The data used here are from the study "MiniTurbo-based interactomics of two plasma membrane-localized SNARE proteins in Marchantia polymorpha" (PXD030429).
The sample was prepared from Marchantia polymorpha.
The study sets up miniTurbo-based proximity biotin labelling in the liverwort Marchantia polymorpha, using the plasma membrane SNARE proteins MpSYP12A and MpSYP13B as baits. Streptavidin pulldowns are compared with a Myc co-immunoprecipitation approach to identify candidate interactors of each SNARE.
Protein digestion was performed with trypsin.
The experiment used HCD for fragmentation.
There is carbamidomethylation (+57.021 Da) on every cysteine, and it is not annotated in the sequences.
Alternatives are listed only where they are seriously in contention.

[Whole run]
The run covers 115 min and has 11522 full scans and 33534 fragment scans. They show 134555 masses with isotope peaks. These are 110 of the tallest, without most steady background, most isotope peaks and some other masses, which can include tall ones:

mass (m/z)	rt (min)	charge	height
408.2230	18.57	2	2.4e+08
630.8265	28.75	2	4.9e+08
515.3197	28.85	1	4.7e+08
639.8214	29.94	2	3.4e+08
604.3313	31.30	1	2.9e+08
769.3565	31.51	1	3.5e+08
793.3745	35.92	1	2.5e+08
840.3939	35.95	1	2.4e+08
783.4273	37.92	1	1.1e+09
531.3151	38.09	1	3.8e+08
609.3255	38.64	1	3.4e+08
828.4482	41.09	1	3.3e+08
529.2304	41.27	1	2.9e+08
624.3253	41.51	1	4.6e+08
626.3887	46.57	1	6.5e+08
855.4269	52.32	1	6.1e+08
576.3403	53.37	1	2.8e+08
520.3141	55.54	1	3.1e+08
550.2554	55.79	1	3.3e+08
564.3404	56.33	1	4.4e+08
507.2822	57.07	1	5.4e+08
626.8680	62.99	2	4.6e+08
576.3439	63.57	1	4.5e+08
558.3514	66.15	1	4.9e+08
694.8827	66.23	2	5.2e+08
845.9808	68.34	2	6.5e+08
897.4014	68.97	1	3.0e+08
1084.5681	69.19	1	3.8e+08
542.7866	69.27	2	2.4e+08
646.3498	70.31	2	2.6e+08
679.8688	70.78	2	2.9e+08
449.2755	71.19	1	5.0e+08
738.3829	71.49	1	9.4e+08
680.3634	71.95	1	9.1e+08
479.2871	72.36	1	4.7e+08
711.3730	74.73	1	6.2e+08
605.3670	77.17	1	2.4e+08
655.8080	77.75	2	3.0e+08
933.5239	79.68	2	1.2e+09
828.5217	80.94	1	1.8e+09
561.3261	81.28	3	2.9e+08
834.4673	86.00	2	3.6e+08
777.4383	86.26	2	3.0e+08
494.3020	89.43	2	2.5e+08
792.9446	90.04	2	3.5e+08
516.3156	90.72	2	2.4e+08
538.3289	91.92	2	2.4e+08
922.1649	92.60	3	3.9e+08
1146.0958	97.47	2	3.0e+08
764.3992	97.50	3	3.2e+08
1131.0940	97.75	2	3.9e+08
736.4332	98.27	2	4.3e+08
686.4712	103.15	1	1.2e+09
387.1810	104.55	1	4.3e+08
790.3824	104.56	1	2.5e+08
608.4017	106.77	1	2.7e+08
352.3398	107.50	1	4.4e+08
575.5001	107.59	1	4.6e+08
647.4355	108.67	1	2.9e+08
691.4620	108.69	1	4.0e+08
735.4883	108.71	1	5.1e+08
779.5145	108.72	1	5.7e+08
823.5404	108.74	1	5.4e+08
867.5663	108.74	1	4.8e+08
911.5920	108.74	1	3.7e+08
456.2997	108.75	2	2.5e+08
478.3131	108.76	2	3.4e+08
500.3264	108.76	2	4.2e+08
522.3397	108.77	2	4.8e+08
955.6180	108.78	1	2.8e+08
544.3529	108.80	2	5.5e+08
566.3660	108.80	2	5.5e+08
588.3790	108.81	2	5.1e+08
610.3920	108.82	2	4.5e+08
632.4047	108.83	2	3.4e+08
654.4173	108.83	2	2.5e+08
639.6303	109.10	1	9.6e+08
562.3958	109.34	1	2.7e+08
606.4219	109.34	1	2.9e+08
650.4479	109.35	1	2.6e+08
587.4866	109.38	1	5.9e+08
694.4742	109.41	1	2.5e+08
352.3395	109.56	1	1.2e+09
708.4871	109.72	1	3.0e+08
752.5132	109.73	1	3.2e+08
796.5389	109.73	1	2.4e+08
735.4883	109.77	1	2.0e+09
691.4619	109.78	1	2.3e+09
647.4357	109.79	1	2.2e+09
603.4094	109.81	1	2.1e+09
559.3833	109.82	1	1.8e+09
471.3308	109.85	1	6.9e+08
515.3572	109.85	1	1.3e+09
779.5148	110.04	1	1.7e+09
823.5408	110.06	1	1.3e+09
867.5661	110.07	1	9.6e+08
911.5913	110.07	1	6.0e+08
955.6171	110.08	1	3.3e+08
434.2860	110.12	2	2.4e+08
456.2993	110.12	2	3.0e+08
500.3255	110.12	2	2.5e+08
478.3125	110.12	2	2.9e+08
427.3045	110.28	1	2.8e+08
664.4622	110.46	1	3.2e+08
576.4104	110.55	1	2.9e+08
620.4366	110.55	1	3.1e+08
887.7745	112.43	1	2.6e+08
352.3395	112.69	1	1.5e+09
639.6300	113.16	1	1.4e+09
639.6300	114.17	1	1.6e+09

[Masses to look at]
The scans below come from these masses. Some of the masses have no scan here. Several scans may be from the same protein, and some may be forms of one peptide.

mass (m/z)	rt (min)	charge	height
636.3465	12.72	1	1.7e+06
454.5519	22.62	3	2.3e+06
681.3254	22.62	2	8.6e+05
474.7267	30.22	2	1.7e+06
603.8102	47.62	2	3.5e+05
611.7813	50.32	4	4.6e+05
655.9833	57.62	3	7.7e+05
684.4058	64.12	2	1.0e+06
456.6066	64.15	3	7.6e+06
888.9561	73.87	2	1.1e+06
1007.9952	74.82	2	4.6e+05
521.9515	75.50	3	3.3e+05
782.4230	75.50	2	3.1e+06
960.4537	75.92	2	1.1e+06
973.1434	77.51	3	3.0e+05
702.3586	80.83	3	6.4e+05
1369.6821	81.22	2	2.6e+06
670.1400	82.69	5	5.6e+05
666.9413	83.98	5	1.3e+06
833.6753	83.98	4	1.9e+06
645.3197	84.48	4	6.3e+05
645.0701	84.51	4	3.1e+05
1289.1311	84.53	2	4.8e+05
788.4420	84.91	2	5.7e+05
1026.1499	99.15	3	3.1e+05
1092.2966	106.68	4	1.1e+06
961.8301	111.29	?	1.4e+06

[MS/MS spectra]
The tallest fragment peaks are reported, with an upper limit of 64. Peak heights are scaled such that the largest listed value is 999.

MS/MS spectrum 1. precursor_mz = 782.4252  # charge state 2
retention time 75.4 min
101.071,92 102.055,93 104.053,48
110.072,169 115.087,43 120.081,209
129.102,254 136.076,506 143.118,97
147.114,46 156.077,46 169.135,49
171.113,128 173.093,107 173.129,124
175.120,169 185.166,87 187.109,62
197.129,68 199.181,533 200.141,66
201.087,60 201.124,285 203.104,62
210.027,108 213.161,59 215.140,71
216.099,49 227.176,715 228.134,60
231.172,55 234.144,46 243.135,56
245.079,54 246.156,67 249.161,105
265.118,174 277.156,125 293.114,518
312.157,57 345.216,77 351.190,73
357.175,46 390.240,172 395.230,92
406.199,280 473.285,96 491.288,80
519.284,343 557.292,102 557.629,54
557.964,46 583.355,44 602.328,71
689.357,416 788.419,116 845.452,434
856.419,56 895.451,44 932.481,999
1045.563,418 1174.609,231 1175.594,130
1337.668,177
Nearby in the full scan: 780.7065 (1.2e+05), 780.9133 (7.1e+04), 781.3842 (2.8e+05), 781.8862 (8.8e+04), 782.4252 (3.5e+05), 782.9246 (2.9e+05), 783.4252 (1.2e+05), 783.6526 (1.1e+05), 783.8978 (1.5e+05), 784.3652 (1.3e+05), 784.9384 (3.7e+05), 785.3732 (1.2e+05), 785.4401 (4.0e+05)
Identified fragments:
ion	m/z
y1 +R	175.120
y2 +A	246.156
y4 +NI	473.285
y5 +E	602.328
y6 +S	689.357
y7 +V	788.419
y8 +G	845.452
y9 +S	932.481
y10 +I	1045.563
y11 +E	1174.609
y12 +Y	1337.668
b2 +IL	227.176
b3 +Y	390.240
b4 +E	519.284
a2	199.181
a4	491.288
int IS-CO	173.129
int VS	187.109
int NI-CO	200.141
int IS	201.124
int EI-CO	215.140
int NI	228.134
int EI	243.135
int LY-CO	249.161
int YE-CO	265.118
int LY	277.156
int YE	293.114
int ENI	357.175
int LYE	406.199
immonium E	102.055
immonium Y	136.076
Top hit: ILYEISGVSENIAR
ID confidence: 0.99
From: Large ribosomal subunit protein uL16c (rpl16, P06383)

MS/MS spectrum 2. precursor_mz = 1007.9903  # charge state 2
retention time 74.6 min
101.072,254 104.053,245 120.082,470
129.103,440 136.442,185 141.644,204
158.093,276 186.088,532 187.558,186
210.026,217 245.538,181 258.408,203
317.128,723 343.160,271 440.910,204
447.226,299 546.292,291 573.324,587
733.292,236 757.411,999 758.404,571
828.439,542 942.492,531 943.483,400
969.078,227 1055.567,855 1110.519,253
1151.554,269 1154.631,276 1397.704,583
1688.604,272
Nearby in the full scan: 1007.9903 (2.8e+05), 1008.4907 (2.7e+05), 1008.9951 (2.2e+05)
Identified fragments:
ion	m/z
y5	573.324
y7 +PS	757.411
y8 +A	828.439
y9 +N	942.492
y10 +I	1055.567
y11 +V	1154.631
y13 +DQ	1397.704
b2 +NA	186.088
b3 +M	317.128
b7	733.292
y1-H2O	129.103
a2	158.093
int VDQ	343.160
immonium Q	101.072
immonium M	104.053
Top hit: NAMSDVDQVINAPSPTVEK
ID confidence: 0.99
From: Uncharacterized protein (Mp_4g15120, A0AAF6BA33)

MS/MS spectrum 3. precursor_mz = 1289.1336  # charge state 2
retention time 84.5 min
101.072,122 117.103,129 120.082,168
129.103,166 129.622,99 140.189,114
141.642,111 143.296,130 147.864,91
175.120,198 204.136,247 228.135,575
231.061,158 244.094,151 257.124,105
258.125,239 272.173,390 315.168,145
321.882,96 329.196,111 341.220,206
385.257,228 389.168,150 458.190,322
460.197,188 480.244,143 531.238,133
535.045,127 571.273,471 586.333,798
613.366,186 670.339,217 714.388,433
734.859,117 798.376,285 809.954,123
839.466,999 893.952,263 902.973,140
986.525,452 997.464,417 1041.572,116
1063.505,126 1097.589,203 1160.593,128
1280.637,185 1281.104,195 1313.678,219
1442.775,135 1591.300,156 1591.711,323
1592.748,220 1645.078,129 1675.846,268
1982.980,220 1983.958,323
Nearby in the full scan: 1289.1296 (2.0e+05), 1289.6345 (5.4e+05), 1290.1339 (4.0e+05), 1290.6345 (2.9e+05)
Identified fragments:
ion	m/z
y1 +R	175.120
y2 +P	272.173
y3 +L	385.257
y5 +EV	613.366
y7 +PE	839.466
y8 +F	986.525
y20 2+	1160.593
b2 +AW	258.125
b3 +M	389.168
b4 +A	460.197
b5 +A	531.238
b14	1591.711
y15-NH3 2+	893.952
precursor-NH3 2+	1280.637
immonium Q	101.072
immonium F	120.082
Top hit: AWMAAQDQPHENLVFPEEVLPR
ID confidence: 0.90
From: Photosystem II D2 protein (psbD, P06404)

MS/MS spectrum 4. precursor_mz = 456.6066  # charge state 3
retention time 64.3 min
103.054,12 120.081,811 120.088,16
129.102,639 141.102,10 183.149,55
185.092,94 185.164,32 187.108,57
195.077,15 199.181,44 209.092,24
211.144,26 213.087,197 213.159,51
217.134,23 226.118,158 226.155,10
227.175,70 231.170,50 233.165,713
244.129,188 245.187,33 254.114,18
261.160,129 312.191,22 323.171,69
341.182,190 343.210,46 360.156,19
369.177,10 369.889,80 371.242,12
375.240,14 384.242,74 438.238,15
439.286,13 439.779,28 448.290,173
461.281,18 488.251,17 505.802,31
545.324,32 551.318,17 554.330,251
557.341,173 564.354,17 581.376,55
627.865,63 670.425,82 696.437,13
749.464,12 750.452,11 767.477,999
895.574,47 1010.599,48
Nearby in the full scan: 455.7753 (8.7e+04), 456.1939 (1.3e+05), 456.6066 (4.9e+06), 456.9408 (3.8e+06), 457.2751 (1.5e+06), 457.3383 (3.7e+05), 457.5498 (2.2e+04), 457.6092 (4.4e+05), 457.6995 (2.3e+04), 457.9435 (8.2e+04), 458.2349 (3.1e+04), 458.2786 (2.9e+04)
Identified fragments:
ion	m/z
y2 +PA	187.108
y3 +R	343.210
y5 +TI	557.341
y6 +I	670.425
y7 +P	767.477
y7 2+	384.242
y8 +K	895.574
y8 2+	448.290
y9 +D	1010.599
y9 2+	505.802
y10 2+ +P	554.330
y10 3+	369.889
y11 2+ +F	627.865
b2 +IF	261.160
y7-H2O	749.464
y7-NH3	750.452
y7-H2O 2+	375.240
y8-H2O 2+	439.286
y8-NH3 2+	439.779
y10-H2O 2+	545.324
b6-NH3 2+	341.182
a2	233.165
int PI-CO	183.149
int PD-CO	185.092
int PI	211.144
int PD	213.087
int KP	226.155
int DK	244.129
int PIT	312.191
int FPD	360.156
int TIR	371.242
int PDKP	438.238
int FPDK	488.251
int PDKPI	551.318
int PITIR	581.376
immonium F	120.081
Top hit: IFPDKPITIRPA
ID confidence: 0.99
From: Large ribosomal subunit protein uL16c (rpl16, P06383)

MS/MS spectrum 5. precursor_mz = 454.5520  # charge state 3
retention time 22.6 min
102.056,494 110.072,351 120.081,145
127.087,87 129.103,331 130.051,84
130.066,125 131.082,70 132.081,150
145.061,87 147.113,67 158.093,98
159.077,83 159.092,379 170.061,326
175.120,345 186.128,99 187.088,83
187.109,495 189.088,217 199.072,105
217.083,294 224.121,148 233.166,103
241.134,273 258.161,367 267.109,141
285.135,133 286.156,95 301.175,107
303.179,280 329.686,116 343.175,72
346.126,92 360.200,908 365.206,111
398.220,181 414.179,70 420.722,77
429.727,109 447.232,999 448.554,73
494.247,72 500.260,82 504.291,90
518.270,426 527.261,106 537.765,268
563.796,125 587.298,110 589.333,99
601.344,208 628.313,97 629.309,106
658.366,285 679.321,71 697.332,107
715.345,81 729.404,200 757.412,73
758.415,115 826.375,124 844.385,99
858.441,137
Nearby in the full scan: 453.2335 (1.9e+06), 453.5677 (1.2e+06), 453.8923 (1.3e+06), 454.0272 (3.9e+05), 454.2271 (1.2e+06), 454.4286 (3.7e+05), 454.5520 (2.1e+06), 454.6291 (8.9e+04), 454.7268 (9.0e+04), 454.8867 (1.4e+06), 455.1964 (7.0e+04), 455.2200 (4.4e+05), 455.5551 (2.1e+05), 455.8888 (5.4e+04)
Identified fragments:
ion	m/z
y1 +R	175.120
y3 +GA	303.179
y4 +G	360.200
y5 +S	447.232
y5 2+	224.121
y6 +A	518.270
b3 +LFH	398.220
b4 +E	527.261
b5 +T	628.313
b6 +S	715.345
b7 +E	844.385
y1-NH3	158.093
y3-NH3	286.156
y4-NH3	343.175
y6-H2O	500.260
b6-H2O	697.332
b7-H2O	826.375
a2	233.166
precursor-H2O 3+	448.554
int AS-CO	131.082
int SG	145.061
int AS	159.077
int TS	189.088
int SE-H2O	199.072
int SE	217.083
int HE	267.109
int FH	285.135
int FHE	414.179
immonium E	102.056
immonium H	110.072
immonium F	120.081
Top hit: LFHETSEASGGAR
ID confidence: 0.99
From: Sec16 Sec23-binding domain-containing protein (AXG93_4259s1040, A0A176WS05)

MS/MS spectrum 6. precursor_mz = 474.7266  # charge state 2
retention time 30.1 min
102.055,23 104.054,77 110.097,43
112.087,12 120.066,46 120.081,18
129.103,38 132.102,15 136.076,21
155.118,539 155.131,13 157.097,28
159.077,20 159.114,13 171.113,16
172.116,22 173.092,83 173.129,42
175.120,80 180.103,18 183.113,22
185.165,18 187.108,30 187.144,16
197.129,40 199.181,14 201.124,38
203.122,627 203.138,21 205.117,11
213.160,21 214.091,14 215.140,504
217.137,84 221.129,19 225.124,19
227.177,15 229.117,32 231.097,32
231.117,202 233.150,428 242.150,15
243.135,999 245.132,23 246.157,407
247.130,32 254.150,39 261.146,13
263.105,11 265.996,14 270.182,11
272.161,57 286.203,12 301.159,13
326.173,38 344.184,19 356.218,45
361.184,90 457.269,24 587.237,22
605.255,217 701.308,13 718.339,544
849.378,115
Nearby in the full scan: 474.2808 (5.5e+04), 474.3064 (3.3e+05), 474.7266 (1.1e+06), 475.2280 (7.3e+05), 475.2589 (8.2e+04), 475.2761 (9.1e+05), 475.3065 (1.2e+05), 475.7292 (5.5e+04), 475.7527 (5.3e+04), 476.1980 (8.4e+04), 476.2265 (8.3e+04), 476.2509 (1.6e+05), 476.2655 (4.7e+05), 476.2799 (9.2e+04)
Identified fragments:
ion	m/z
y1 +R	175.120
y2 +A	246.157
y3 +D	361.184
y5 +ED	605.255
y6 +L	718.339
y7 +M	849.378
b2 +VM	231.117
y6-NH3	701.308
a2	203.122
immonium E	102.055
immonium M	104.054
immonium R-NH3	112.087
Top hit: VMLEDDAR
ID confidence: 0.99
From: Sec16 Sec23-binding domain-containing protein (AXG93_4259s1040, A0A176WS05)

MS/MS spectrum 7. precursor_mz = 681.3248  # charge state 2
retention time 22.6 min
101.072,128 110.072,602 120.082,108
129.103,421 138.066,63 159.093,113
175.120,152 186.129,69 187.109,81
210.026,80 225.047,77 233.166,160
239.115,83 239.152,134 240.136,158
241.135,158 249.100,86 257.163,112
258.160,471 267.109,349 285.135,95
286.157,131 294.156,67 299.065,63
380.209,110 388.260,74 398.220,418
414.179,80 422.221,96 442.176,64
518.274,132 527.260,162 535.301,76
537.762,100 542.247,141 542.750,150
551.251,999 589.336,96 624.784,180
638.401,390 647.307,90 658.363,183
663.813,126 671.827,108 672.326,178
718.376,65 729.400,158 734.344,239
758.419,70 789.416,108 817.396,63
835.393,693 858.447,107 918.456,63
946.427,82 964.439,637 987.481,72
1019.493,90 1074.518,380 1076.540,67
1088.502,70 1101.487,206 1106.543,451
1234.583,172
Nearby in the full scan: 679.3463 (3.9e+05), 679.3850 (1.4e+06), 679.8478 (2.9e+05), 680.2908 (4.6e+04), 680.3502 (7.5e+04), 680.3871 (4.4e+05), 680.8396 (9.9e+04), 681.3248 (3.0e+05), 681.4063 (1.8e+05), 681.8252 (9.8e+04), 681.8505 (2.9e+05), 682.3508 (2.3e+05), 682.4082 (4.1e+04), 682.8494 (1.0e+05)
Same neutral mass as scan 5, in a different charge state and at about the same time. Shared peaks include that scan's b3, b4, y1 and y6.
Identified fragments:
ion	m/z
y1 +R	175.120
y6	518.274
y7 +E	647.307
y8 +S	734.344
y9 +T	835.393
y10 +E	964.439
y11 +H	1101.487
y11 2+	551.251
y12 2+ +F	624.784
b3 +LFH	398.220
b4 +E	527.260
y10-H2O	946.427
y11-H2O 2+	542.247
b3-H2O	380.209
a2	233.166
precursor-H2O 2+	672.326
int HE-CO	239.115
int HE-H2O	249.100
int HE	267.109
int FH	285.135
int FHE	414.179
immonium H	110.072
immonium F	120.082
y11-H2O 2+ iso1	542.750
Top hit: LFHETSEASGGAR
ID confidence: 0.99
From: Sec16 Sec23-binding domain-containing protein (AXG93_4259s1040, A0A176WS05)

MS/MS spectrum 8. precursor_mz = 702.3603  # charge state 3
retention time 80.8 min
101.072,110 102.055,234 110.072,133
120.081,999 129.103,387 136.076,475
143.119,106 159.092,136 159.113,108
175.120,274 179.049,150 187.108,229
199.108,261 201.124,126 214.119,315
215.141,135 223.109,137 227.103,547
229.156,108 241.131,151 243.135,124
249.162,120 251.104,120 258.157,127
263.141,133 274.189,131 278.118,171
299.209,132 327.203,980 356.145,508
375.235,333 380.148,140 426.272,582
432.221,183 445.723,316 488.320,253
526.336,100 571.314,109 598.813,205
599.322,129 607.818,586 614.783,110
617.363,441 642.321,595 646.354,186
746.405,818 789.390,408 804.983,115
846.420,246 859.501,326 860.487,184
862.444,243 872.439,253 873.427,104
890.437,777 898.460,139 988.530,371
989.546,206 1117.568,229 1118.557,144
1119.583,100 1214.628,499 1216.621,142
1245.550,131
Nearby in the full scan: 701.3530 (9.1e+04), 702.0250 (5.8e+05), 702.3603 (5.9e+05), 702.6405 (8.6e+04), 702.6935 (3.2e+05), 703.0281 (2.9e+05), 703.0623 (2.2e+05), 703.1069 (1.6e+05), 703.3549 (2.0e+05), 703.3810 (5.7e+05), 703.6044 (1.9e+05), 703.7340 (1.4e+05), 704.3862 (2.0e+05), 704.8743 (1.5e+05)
Identified fragments:
ion	m/z
y1 +R	175.120
y2 +V	274.189
y3 +T	375.235
y4 +L	488.320
y5 +E	617.363
y6 +E	746.405
y8 +EI	988.530
y9 +E	1117.568
y10 +P	1214.628
y10 2+	607.818
b2 +TR	258.157
b6	642.321
b7 +F	789.390
b8 +T	890.437
b8 2+	445.723
y10-H2O 2+	598.813
b2-NH3	241.131
b11-NH3 2+	614.783
a8	862.444
int TP	199.108
int TV	201.124
int LT	215.141
int PE	227.103
int EI	243.135
int PEE	356.145
immonium E	102.055
immonium F	120.081
Top hit: TRPSAEFTPEEIEELTVR isolated at M+1
ID confidence: 0.99
From: malate dehydrogenase (AXG93_3756s1060, A0A176VFG8)

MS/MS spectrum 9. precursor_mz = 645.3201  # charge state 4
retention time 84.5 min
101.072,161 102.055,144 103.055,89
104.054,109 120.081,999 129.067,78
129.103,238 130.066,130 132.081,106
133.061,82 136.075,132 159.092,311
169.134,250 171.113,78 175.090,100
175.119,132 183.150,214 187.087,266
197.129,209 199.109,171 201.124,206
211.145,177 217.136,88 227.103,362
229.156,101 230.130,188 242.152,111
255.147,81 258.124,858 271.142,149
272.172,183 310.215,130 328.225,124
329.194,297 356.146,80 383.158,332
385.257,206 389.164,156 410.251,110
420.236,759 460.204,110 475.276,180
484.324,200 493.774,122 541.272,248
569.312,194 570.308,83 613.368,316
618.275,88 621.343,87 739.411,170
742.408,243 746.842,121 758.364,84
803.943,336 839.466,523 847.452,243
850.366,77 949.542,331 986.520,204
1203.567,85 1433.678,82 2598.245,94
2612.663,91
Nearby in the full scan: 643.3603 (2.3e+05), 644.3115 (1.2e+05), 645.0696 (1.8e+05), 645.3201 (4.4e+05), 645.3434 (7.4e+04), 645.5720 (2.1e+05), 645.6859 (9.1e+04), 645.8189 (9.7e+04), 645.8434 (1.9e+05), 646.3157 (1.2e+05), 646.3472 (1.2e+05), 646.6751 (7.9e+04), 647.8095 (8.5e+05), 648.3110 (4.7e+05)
Identified fragments:
ion	m/z
y1 +R	175.119
y2 +P	272.172
y3 +L	385.257
y4 +V	484.324
y5 +E	613.368
y6 +E	742.408
y7 +P	839.466
y7 2+	420.236
y8 +F	986.520
y8 2+	493.774
b2 +AW	258.124
b3 +M	389.164
b4 +A	460.204
b13 2+	746.842
y2-NH3	255.147
a2	230.130
int LP-CO	183.150
int PE-CO	199.109
int LP	211.145
int PE	227.103
int AAQ	271.142
int VLP	310.215
int PEE	356.146
immonium Q	101.072
immonium E	102.055
immonium M	104.054
immonium F	120.081
immonium W	159.092
Top hit: AWMAAQDQPHENLVFPEEVLPR isolated at M+1
ID confidence: 0.99
From: Photosystem II D2 protein (psbD, P06404)

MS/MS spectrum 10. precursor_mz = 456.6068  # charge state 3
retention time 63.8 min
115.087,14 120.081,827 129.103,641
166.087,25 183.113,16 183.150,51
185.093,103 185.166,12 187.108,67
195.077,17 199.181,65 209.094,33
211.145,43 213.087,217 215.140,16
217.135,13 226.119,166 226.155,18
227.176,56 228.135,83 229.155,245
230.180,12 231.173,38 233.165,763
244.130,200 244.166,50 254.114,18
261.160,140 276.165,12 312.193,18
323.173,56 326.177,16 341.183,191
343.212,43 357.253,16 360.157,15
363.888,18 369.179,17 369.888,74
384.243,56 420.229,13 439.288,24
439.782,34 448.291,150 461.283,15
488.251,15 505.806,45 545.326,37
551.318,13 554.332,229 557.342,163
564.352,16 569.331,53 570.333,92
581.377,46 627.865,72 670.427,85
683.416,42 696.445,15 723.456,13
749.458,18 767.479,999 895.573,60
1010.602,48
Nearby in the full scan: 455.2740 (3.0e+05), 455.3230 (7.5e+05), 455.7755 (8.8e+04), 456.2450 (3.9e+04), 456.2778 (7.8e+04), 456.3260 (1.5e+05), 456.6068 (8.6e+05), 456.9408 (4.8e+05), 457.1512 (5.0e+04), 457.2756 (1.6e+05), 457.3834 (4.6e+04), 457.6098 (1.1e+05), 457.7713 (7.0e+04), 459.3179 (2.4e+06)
The same precursor as scan 4. Shared peaks include that scan's y7 2+, y8, y8 2+, y9, y9 2+, y10 2+, y10 3+ and y11 2+.
Identified fragments:
ion	m/z
y2 +PA	187.108
y3 +R	343.212
y5 +TI	557.342
y6 +I	670.427
y7 +P	767.479
y7 2+	384.243
y8 +K	895.573
y8 2+	448.291
y9 +D	1010.602
y9 2+	505.806
y10 2+ +P	554.332
y10 3+	369.888
y11 2+ +F	627.865
b2 +IF	261.160
y8-H2O 2+	439.288
y8-NH3 2+	439.782
y10-H2O 2+	545.326
b6-NH3 2+	341.183
a2	233.165
int PI-CO	183.150
int PD-CO	185.093
int PI	211.145
int PD	213.087
int IT	215.140
int KP	226.155
int DK	244.130
int PIT	312.193
int FPD	360.157
int FPDK	488.251
int PDKPI	551.318
int PITIR	581.377
immonium F	120.081
Top hit: IFPDKPITIRPA
ID confidence: 0.99
From: Large ribosomal subunit protein uL16c (rpl16, P06383)

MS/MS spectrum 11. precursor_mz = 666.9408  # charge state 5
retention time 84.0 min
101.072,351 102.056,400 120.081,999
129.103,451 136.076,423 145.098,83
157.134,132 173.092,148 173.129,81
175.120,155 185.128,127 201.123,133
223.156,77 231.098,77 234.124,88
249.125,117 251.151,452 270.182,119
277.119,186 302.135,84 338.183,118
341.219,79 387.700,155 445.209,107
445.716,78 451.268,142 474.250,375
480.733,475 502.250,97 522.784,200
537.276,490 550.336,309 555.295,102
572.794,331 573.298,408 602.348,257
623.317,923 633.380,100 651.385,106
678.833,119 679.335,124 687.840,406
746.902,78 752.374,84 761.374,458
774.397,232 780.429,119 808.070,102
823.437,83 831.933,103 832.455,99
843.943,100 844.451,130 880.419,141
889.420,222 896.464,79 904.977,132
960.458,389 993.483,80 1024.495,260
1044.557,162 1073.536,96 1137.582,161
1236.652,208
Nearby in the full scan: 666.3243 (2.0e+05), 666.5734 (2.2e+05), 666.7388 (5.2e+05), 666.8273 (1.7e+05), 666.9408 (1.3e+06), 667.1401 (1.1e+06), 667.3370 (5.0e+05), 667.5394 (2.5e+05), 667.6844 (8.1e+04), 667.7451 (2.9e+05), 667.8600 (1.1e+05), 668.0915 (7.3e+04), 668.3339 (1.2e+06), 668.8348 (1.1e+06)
Identified fragments:
ion	m/z
y1 +R	175.120
y4 +PAM	474.250
y5 +K	602.348
y7 +GD	774.397
y7 2+	387.700
y8 +D	889.420
y9 +A	960.458
y9 2+	480.733
y10 +I	1073.536
y10 2+	537.276
y11 2+ +A	572.794
y12 2+ +T	623.317
y13 2+ +E	687.840
y14 2+ +F	761.374
b2 +LH	251.151
b3 +S	338.183
b4 +L	451.268
b5 +V	550.336
b6 +T	651.385
b7 +E	780.429
b9 +ED	1024.495
b10 +L	1137.582
b11 +V	1236.652
b13 2+ +KQ	746.902
b16 2+ +STQ	904.977
y13-H2O 2+	678.833
y14-H2O 2+	752.374
b6-H2O	633.380
b15-H2O 2+	831.933
b16-NH3 2+	896.464
a2	223.156
int TA-CO	145.098
int AI-CO	157.134
int TA	173.092
int SL-CO	173.129
int AI	185.128
int SL	201.123
int TE	231.098
int FE-CO	249.125
int FE	277.119
int ETA	302.135
int QSTQ	445.209
immonium Q	101.072
immonium E	102.056
immonium F	120.081
y11 2+ iso1	573.298
y13-H2O 2+ iso1	679.335
Top hit: LHSLVTEEDLVKQSTQFETAIADGDKPAMR isolated at M+1
ID confidence: 0.99
From: Sec16 Sec23-binding domain-containing protein (AXG93_4259s1040, A0A176WS05)

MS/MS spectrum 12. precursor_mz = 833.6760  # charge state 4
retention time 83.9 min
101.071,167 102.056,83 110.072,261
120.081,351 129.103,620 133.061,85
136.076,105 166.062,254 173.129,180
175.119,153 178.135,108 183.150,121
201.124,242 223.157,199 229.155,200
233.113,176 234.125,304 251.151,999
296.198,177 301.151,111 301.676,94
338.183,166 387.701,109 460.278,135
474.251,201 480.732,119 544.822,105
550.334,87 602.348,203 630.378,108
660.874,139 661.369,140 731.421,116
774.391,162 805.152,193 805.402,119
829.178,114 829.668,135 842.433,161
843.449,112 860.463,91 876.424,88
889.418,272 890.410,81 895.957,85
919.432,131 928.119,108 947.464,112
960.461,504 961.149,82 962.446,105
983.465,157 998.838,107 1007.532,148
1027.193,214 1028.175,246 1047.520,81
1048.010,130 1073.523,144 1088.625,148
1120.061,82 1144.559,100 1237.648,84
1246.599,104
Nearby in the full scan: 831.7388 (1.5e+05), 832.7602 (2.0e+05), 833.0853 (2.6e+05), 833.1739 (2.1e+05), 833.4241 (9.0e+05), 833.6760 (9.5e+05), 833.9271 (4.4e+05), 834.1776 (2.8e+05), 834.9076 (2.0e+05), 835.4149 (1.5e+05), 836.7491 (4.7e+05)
Identified fragments:
ion	m/z
y1 +R	175.119
y4 +PAM	474.251
y5 +K	602.348
y5 2+	301.676
y7 +GD	774.391
y7 2+	387.701
y8 +D	889.418
y9 +A	960.461
y9 2+	480.732
y10 +I	1073.523
y11 +A	1144.559
y17 2+	919.432
y18 2+ +Q	983.465
y19 2+ +K	1047.520
y28 3+	1027.193
b2 +LH	251.151
b3 +S	338.183
b5 +LV	550.334
b16-H2O 2+	895.957
b20-H2O 2+	1120.061
a2	223.157
int SL-CO	173.129
int SL	201.124
int GDK	301.151
immonium Q	101.071
immonium E	102.056
immonium H	110.072
immonium F	120.081
Top hit: LHSLVTEEDLVKQSTQFETAIADGDKPAMR isolated at M+2
ID confidence: 0.90
From: Sec16 Sec23-binding domain-containing protein (AXG93_4259s1040, A0A176WS05)

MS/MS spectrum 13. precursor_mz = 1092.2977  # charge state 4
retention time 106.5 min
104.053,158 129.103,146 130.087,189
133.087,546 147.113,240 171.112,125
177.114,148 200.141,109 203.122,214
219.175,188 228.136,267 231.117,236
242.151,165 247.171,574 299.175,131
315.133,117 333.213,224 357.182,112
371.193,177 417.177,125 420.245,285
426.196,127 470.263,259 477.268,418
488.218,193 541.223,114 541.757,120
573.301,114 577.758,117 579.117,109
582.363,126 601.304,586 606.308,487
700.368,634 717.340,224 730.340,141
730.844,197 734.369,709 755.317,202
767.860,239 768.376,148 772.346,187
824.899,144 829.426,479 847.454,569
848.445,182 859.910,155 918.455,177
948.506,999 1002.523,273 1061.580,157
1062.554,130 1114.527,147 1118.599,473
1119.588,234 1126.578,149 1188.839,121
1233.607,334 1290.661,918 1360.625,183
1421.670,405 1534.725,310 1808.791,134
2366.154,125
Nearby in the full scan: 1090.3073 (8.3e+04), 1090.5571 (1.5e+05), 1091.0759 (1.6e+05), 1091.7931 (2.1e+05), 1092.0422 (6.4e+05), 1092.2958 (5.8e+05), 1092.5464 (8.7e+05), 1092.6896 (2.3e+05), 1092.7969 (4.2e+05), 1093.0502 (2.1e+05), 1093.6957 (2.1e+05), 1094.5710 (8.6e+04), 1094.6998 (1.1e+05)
Identified fragments: none
Top hit: none found

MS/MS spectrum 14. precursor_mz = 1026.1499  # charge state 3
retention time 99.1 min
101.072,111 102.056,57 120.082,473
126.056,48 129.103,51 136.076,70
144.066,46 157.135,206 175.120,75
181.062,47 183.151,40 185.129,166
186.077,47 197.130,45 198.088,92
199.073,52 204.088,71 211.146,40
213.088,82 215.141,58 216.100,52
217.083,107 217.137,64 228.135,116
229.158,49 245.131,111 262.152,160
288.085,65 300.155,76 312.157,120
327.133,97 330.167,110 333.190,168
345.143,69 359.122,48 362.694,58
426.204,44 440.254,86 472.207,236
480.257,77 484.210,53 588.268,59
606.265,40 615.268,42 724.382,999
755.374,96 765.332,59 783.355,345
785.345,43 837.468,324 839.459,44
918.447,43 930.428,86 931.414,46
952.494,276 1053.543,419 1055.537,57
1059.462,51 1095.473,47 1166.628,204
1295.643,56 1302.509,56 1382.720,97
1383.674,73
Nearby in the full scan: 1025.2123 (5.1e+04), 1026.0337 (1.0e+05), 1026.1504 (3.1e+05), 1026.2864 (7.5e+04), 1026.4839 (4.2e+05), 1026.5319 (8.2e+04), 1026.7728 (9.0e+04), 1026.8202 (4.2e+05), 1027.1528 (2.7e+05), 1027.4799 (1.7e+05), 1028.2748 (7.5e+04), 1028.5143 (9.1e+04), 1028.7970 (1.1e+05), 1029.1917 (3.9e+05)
Identified fragments:
ion	m/z
y1 +R	175.120
y2 +S	262.152
y3 +A	333.190
y4 +F	480.257
y6 +PF	724.382
y6 2+	362.694
y7 +L	837.468
y8 +D	952.494
y9 +T	1053.543
y10 +L	1166.628
b2 +AL	185.129
b3 +D	300.155
b5 +GD	472.207
b8 +PDV	783.355
b9 +F	930.428
b10 +E	1059.462
a2	157.135
int LP-CO	183.151
int LT-H2O	197.130
int QS-H2O	198.088
int SE-H2O	199.073
int LP	211.146
int DP	213.088
int LT	215.141
int QS	216.100
int SE	217.083
int VQ	228.135
int PF	245.131
int DGD	288.085
int PDV	312.157
int QSE-H2O	327.133
int SEL	330.167
int QSE	345.143
int PDVFE	588.268
immonium Q	101.072
immonium E	102.056
immonium F	120.082
Top hit: ALDGDPDVFECTFVQSELTDLPFFASR
ID confidence: 0.99
From: malate dehydrogenase (AXG93_3756s1060, A0A176VFG8)

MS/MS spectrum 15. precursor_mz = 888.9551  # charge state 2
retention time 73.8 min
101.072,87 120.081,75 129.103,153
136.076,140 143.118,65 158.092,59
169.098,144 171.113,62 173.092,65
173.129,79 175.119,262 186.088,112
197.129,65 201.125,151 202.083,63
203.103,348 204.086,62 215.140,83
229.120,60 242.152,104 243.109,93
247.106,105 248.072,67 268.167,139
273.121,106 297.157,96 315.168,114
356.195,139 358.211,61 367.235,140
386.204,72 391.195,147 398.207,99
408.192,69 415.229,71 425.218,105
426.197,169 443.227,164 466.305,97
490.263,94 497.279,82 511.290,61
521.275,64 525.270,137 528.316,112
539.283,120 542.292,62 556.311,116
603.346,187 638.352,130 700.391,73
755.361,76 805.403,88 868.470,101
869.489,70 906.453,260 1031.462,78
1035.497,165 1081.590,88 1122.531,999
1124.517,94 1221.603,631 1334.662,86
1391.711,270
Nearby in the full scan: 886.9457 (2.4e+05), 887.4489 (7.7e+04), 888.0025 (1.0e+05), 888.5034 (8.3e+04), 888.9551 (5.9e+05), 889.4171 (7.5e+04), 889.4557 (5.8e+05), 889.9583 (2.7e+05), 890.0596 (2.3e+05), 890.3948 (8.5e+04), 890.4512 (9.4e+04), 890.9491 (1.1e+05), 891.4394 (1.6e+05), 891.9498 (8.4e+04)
Identified fragments:
ion	m/z
y1 +R	175.119
y3 +TD	391.195
y4 +V	490.263
y5 +I	603.346
y7 +SD	805.403
y8 +T	906.453
y9 +E	1035.497
y10 +S	1122.531
y11 +V	1221.603
y13 +GL	1391.711
b2 +LS	201.125
b3 +N	315.168
b4 +A	386.204
b5 +G	443.227
b6 +L	556.311
y1-NH3	158.092
y2-NH3	273.121
b3-H2O	297.157
b5-H2O	425.218
b5-NH3	426.197
b6-NH3	539.283
b7-NH3	638.352
a2	173.129
a4	358.211
a5	415.229
a6	528.316
int GL-CO	143.118
int GL	171.113
int NA	186.088
int SN	202.083
int DI	229.120
int AGL	242.152
int NAG	243.109
int NAGL	356.195
Top hit: LSNAGLVSETSDIVTDR
ID confidence: 0.99
From: Uncharacterized protein (Mp_4g15120, A0AAF6BA33)

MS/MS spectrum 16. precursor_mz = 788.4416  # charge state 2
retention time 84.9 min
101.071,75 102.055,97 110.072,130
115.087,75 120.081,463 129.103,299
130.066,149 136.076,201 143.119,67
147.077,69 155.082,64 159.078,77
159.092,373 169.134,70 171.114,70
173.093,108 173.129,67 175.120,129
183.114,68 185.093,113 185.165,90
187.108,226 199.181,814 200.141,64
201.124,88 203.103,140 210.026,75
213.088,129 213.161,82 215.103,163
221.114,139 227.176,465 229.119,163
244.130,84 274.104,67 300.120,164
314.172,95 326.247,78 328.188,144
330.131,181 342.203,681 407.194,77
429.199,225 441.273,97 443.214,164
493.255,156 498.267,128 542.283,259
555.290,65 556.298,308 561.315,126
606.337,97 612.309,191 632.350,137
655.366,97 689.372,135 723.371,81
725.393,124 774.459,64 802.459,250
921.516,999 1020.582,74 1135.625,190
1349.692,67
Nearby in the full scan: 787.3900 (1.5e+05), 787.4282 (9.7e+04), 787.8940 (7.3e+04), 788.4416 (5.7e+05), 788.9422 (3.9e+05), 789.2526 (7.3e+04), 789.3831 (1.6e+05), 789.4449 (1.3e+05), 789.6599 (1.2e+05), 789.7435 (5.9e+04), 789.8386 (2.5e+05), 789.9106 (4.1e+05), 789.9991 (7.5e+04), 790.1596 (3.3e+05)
Identified fragments:
ion	m/z
y5	498.267
y6 +G	555.290
y7 +G	612.309
y8 +I	725.393
y10 +PV	921.516
y11 +V	1020.582
b2 +LI	227.176
b3 +D	342.203
b4 +V	441.273
b5 +D	556.298
b6 +V	655.366
y1-H2O	102.055
a2	199.181
int IG-CO	143.119
int IG	171.114
int VI-CO	185.165
int DV-CO	187.108
int ID-CO	201.124
int VI	213.161
int DV	215.103
int ID	229.119
int VDV	314.172
int IDV	328.188
int DVD	330.131
int DVDV	429.199
int IDVD	443.214
int PVIGGH	561.315
immonium H	110.072
Top hit: LIDVDVPVIGGHAGIT
ID confidence: 0.99
From: malate dehydrogenase (AXG93_3756s1060, A0A176VFG8)

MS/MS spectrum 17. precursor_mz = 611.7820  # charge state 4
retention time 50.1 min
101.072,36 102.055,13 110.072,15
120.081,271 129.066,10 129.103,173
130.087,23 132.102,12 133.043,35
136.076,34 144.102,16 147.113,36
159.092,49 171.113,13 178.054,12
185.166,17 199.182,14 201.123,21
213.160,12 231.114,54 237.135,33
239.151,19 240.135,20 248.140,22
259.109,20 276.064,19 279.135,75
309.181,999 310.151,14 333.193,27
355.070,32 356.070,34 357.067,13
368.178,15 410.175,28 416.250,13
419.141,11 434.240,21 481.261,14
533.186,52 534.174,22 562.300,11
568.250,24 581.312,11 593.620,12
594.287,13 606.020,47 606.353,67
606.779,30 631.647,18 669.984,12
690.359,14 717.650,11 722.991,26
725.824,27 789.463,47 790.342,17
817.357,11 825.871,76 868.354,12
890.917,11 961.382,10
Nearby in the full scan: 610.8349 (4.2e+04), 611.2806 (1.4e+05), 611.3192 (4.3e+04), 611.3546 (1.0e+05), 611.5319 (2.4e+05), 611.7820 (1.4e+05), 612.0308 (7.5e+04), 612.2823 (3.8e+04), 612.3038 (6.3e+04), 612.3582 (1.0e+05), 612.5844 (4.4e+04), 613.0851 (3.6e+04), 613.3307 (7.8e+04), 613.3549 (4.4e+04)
Identified fragments:
ion	m/z
y1 +K	147.113
y2 +W	333.193
y3 +T	434.240
y4 +Q	562.300
y5 +Q	690.359
y12 2+	725.824
y14 2+ +AE	825.871
y15 3+ +K	593.620
y18 3+ +CDL	722.991
y1-H2O	129.103
y1-NH3	130.087
y14-NH3 2+	817.357
b2-NH3	259.109
b3-NH3	419.141
b4-H2O	533.186
a1	101.072
a2	248.140
precursor-H2O 4+	606.779
immonium E	102.055
immonium F	120.081
immonium C(cam)	133.043
immonium W	159.092
Top hit: QFCDLKAETARSDDDQQTWK isolated at M+2
ID confidence: 0.99
From: Sec16 Sec23-binding domain-containing protein (AXG93_4259s1040, A0A176WS05)

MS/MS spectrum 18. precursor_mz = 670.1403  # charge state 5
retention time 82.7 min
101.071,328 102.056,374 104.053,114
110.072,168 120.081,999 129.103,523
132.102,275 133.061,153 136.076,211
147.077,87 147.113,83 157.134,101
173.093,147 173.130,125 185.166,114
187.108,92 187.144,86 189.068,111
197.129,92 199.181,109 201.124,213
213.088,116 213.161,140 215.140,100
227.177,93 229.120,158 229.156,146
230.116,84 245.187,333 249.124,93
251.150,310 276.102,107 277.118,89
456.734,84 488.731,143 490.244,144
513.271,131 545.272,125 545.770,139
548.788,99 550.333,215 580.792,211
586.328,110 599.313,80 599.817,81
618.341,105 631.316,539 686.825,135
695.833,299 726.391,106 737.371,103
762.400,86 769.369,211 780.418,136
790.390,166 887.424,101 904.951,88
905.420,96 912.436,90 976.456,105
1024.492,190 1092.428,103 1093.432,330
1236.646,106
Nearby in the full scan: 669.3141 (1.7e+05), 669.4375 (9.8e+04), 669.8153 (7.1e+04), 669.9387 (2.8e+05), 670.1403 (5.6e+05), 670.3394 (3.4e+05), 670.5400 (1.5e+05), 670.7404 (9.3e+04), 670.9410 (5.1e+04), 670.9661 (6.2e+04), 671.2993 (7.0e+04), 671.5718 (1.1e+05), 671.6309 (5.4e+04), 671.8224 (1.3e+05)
Identified fragments:
ion	m/z
y4	490.244
y5 +K	618.341
y7 +GD	790.390
y8 +D	905.420
y9 +A	976.456
y9 2+	488.731
y10 2+ +I	545.272
y11 2+ +A	580.792
y12 2+ +T	631.316
y13 2+ +E	695.833
y14 2+ +F	769.369
b2 +LH	251.150
b5 +SLV	550.333
b7 +TE	780.418
b9 +ED	1024.492
b11 +LV	1236.646
y7-CH4SO	726.391
y9-CH4SO 2+	456.734
y10-CH4SO 2+	513.271
y11-CH4SO 2+	548.788
y12-CH4SO 2+	599.313
y13-H2O 2+	686.825
y14-CH4SO 2+	737.371
int TA	173.093
int SL-CO	173.130
int LV-CO	185.166
int SL	201.124
int LV	213.161
int DL	229.120
int TQ	230.116
int FE-CO	249.124
int FE	277.118
immonium Q	101.071
immonium E	102.056
immonium M	104.053
immonium H	110.072
immonium F	120.081
y10 2+ iso1	545.770
y12-CH4SO 2+ iso1	599.817
Top hit: LHSLVTEEDLVKQSTQFETAIADGDKPAM(ox)R isolated at M+1
ID confidence: 0.98
From: Sec16 Sec23-binding domain-containing protein (AXG93_4259s1040, A0A176WS05)

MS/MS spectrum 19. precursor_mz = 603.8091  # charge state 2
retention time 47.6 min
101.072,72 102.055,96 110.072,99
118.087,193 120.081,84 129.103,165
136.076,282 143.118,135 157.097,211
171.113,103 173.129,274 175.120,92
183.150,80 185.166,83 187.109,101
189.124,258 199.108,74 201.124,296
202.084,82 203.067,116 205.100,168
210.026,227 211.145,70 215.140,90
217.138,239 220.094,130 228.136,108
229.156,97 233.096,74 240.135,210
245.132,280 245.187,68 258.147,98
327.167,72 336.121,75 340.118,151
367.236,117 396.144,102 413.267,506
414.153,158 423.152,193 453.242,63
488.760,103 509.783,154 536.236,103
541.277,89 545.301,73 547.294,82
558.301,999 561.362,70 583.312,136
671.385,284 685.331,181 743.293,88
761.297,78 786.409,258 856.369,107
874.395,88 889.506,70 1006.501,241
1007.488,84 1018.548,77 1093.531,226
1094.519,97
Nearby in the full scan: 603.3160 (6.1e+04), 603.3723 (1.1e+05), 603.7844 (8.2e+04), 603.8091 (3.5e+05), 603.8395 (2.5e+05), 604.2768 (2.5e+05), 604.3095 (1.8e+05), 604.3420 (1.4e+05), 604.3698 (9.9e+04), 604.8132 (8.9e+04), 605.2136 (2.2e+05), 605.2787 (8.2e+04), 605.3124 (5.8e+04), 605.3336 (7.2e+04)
Identified fragments:
ion	m/z
y1 +R	175.120
y5	558.301
y6 +I	671.385
y7 +D	786.409
y9 +GY	1006.501
y10 +S	1093.531
b2 +IS	201.124
b3 +G	258.147
b5 +YD	536.236
y5-NH3	541.277
b3-H2O	240.135
a2	173.129
int GYD	336.121
int SGYD	423.152
immonium Y	136.076
Top hit: ISGYDIPANTR
ID confidence: 0.99
From: Cytochrome P450 (AXG93_4332s1080, A0A176W3V8)

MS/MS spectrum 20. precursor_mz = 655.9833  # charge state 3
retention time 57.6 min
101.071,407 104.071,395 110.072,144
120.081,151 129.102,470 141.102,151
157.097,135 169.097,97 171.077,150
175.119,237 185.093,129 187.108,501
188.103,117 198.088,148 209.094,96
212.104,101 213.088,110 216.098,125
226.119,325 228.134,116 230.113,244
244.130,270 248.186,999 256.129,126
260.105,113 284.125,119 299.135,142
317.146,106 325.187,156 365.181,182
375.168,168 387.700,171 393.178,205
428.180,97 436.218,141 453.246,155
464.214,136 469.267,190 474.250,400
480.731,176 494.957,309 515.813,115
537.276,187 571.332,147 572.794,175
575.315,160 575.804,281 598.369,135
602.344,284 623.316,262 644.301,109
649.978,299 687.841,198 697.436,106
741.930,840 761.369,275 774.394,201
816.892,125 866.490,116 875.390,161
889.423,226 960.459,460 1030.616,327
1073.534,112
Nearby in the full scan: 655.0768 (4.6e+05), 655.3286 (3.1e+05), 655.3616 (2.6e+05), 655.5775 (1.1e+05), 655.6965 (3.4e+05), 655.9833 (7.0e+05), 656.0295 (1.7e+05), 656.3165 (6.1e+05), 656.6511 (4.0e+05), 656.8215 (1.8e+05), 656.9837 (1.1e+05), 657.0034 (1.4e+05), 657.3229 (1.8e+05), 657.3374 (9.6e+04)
Identified fragments:
ion	m/z
y1 +R	175.119
y4 +PAM	474.250
y5 +K	602.344
y7 +GD	774.394
y7 2+	387.700
y8 +D	889.423
y9 +A	960.459
y9 2+	480.731
y10 +I	1073.534
y10 2+	537.276
y11 2+ +A	572.794
y12 2+ +T	623.316
y13 2+ +E	687.841
y14 2+ +F	761.369
b2 +QS	216.098
b3 +T	317.146
y15-NH3 2+	816.892
b2-H2O	198.088
b3-H2O	299.135
b4-NH3	428.180
b8-H2O	875.390
a1	101.071
a2	188.103
precursor-H2O 3+	649.978
int STQF	464.214
immonium F	120.081
Top hit: QSTQFETAIADGDKPAMR
ID confidence: 0.99
From: Sec16 Sec23-binding domain-containing protein (AXG93_4259s1040, A0A176WS05)

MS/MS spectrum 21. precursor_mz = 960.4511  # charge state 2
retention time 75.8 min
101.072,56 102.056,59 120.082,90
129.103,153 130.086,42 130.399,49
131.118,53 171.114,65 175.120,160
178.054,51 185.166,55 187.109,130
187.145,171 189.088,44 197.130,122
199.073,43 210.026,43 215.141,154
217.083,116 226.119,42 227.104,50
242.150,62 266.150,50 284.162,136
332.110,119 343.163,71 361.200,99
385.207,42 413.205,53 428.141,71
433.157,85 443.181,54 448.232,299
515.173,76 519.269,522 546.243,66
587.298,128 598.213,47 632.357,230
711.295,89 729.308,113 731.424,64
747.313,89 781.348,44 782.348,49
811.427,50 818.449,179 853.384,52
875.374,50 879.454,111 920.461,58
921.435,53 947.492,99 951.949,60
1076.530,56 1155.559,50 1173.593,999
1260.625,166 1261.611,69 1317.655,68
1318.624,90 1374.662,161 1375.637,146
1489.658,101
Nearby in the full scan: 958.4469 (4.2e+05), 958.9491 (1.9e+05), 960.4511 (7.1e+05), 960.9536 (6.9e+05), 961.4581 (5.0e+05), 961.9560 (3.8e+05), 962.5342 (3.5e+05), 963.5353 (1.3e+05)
Identified fragments:
ion	m/z
y1 +R	175.120
y2 +W	361.200
y3 +S	448.232
y4 +A	519.269
y5 +I	632.357
y6 +V	731.424
y7 +S	818.449
y8 +E	947.492
y9 +E	1076.530
y10 +P	1173.593
y10 2+	587.298
y11 +S	1260.625
y12 +G	1317.655
y13 +G	1374.662
y16 2+ +SED	853.384
b2 +LT	215.141
b5 +SED	546.243
b8 +GGS	747.313
y10-H2O	1155.559
b2-H2O	197.130
b3-H2O	284.162
b4-H2O	413.205
b8-H2O	729.308
a2	187.145
precursor-NH3 2+	951.949
int SV	187.109
int TS	189.088
int SE-H2O	199.073
int SE	217.083
int PE	227.104
int SED	332.110
int TSED	433.157
int SPEE	443.181
immonium E	102.056
Top hit: LTSEDGGSPEESVIASWR
ID confidence: 0.99
From: Sec16 Sec23-binding domain-containing protein (AXG93_4259s1040, A0A176WS05)

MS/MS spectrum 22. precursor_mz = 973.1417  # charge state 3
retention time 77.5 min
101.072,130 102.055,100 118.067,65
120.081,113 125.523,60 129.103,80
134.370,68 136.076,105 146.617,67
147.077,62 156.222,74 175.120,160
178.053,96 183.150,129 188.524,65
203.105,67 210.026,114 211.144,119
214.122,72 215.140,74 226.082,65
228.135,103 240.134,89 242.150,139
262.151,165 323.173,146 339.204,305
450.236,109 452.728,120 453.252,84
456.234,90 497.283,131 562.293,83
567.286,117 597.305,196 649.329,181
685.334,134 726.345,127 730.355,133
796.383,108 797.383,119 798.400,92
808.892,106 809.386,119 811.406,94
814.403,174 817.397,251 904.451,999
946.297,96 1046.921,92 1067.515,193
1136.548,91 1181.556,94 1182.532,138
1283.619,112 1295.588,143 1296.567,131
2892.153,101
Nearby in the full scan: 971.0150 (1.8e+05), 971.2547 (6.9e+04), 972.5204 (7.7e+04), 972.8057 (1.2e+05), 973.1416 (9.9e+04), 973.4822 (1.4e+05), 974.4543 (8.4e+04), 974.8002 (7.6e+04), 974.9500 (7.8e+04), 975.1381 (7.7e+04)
Identified fragments:
ion	m/z
y1 +R	175.120
y2 +S	262.151
y5 +SNV	562.293
y6 +S	649.329
y9 +PSA	904.451
y9 2+	452.728
y10 +Y	1067.515
y11 +N	1181.556
y12 +N	1295.588
y15 2+ +PLQ	817.397
b3 +QPL	339.204
b7	814.403
b12	1283.619
y15-NH3 2+	808.892
b4-NH3	450.236
b5-NH3	597.305
b6-NH3	726.345
b7-NH3	797.383
a1	101.072
int PL-CO	183.150
int PL	211.144
int APA	240.134
int LQ	242.150
int PLQNN	567.286
int PLQNNY	730.355
immonium E	102.055
immonium F	120.081
immonium Y	136.076
Top hit: QPLQFEAPAATEPLQNNYPSASSNVSR isolated at M+1
ID confidence: 0.90
From: Sec16 Sec23-binding domain-containing protein (AXG93_4259s1040, A0A176WS05)

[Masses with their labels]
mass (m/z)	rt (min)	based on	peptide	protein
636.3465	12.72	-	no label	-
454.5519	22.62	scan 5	LFHETSEASGGAR	Sec16 Sec23-binding domain-containing protein (A0A176WS05)
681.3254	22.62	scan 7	LFHETSEASGGAR	Sec16 Sec23-binding domain-containing protein (A0A176WS05)
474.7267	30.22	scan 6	VMLEDDAR	Sec16 Sec23-binding domain-containing protein (A0A176WS05)
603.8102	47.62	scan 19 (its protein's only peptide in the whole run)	ISGYDIPANTR	Cytochrome P450 (A0A176W3V8) (rests on one peptide)
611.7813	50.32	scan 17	QFCDLKAETARSDDDQQTWK isolated at M+2	Sec16 Sec23-binding domain-containing protein (A0A176WS05)
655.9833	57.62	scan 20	QSTQFETAIADGDKPAMR	Sec16 Sec23-binding domain-containing protein (A0A176WS05)
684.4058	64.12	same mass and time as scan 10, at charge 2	IFPDKPITIRPA	rpl16
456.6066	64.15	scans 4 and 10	IFPDKPITIRPA	rpl16
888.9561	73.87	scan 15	LSNAGLVSETSDIVTDR	Uncharacterized protein (A0AAF6BA33)
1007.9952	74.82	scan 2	NAMSDVDQVINAPSPTVEK	Uncharacterized protein (A0AAF6BA33)
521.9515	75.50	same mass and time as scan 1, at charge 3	ILYEISGVSENIAR	rpl16
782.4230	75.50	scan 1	ILYEISGVSENIAR	rpl16
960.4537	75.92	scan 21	LTSEDGGSPEESVIASWR	Sec16 Sec23-binding domain-containing protein (A0A176WS05)
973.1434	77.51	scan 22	QPLQFEAPAATEPLQNNYPSASSNVSR isolated at M+1	Sec16 Sec23-binding domain-containing protein (A0A176WS05)
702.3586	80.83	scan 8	TRPSAEFTPEEIEELTVR isolated at M+1	malate dehydrogenase (A0A176VFG8)
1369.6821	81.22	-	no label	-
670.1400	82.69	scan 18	LHSLVTEEDLVKQSTQFETAIADGDKPAM(ox)R isolated at M+1	Sec16 Sec23-binding domain-containing protein (A0A176WS05)
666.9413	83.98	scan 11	LHSLVTEEDLVKQSTQFETAIADGDKPAMR isolated at M+1	Sec16 Sec23-binding domain-containing protein (A0A176WS05)
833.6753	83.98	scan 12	LHSLVTEEDLVKQSTQFETAIADGDKPAMR isolated at M+2	Sec16 Sec23-binding domain-containing protein (A0A176WS05)
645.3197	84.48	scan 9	AWMAAQDQPHENLVFPEEVLPR isolated at M+1	psbD
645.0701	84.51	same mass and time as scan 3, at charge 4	AWMAAQDQPHENLVFPEEVLPR	psbD
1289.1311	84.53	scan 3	AWMAAQDQPHENLVFPEEVLPR	psbD
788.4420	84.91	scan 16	LIDVDVPVIGGHAGIT	malate dehydrogenase (A0A176VFG8)
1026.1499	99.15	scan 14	ALDGDPDVFECTFVQSELTDLPFFASR	malate dehydrogenase (A0A176VFG8)
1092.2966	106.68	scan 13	no label	-
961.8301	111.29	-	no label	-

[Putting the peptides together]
- Scans 1, 4 and 10: 2 peptides of Large ribosomal subunit protein uL16c (rpl16, P06383). These scans cover residues 68-79 and 102-115 of its 143 residues.
- Scans 2 and 15: 2 peptides of Uncharacterized protein (Mp_4g15120, A0AAF6BA33). These scans cover residues 1088-1104 and 1379-1397 of its 1483 residues.
- Scans 5, 6, 7, 11, 12, 17, 18, 20, 21 and 22: 7 peptides of Sec16 Sec23-binding domain-containing protein (AXG93_4259s1040, A0A176WS05). These scans cover residues 104-121, 445-494, 498-505, 871-897 and 1132-1144 of its 1229 residues.
- Scans 8, 14 and 16: 3 peptides of malate dehydrogenase (AXG93_3756s1060, A0A176VFG8). These scans cover residues 303-318, 326-343 and 379-405 of its 457 residues.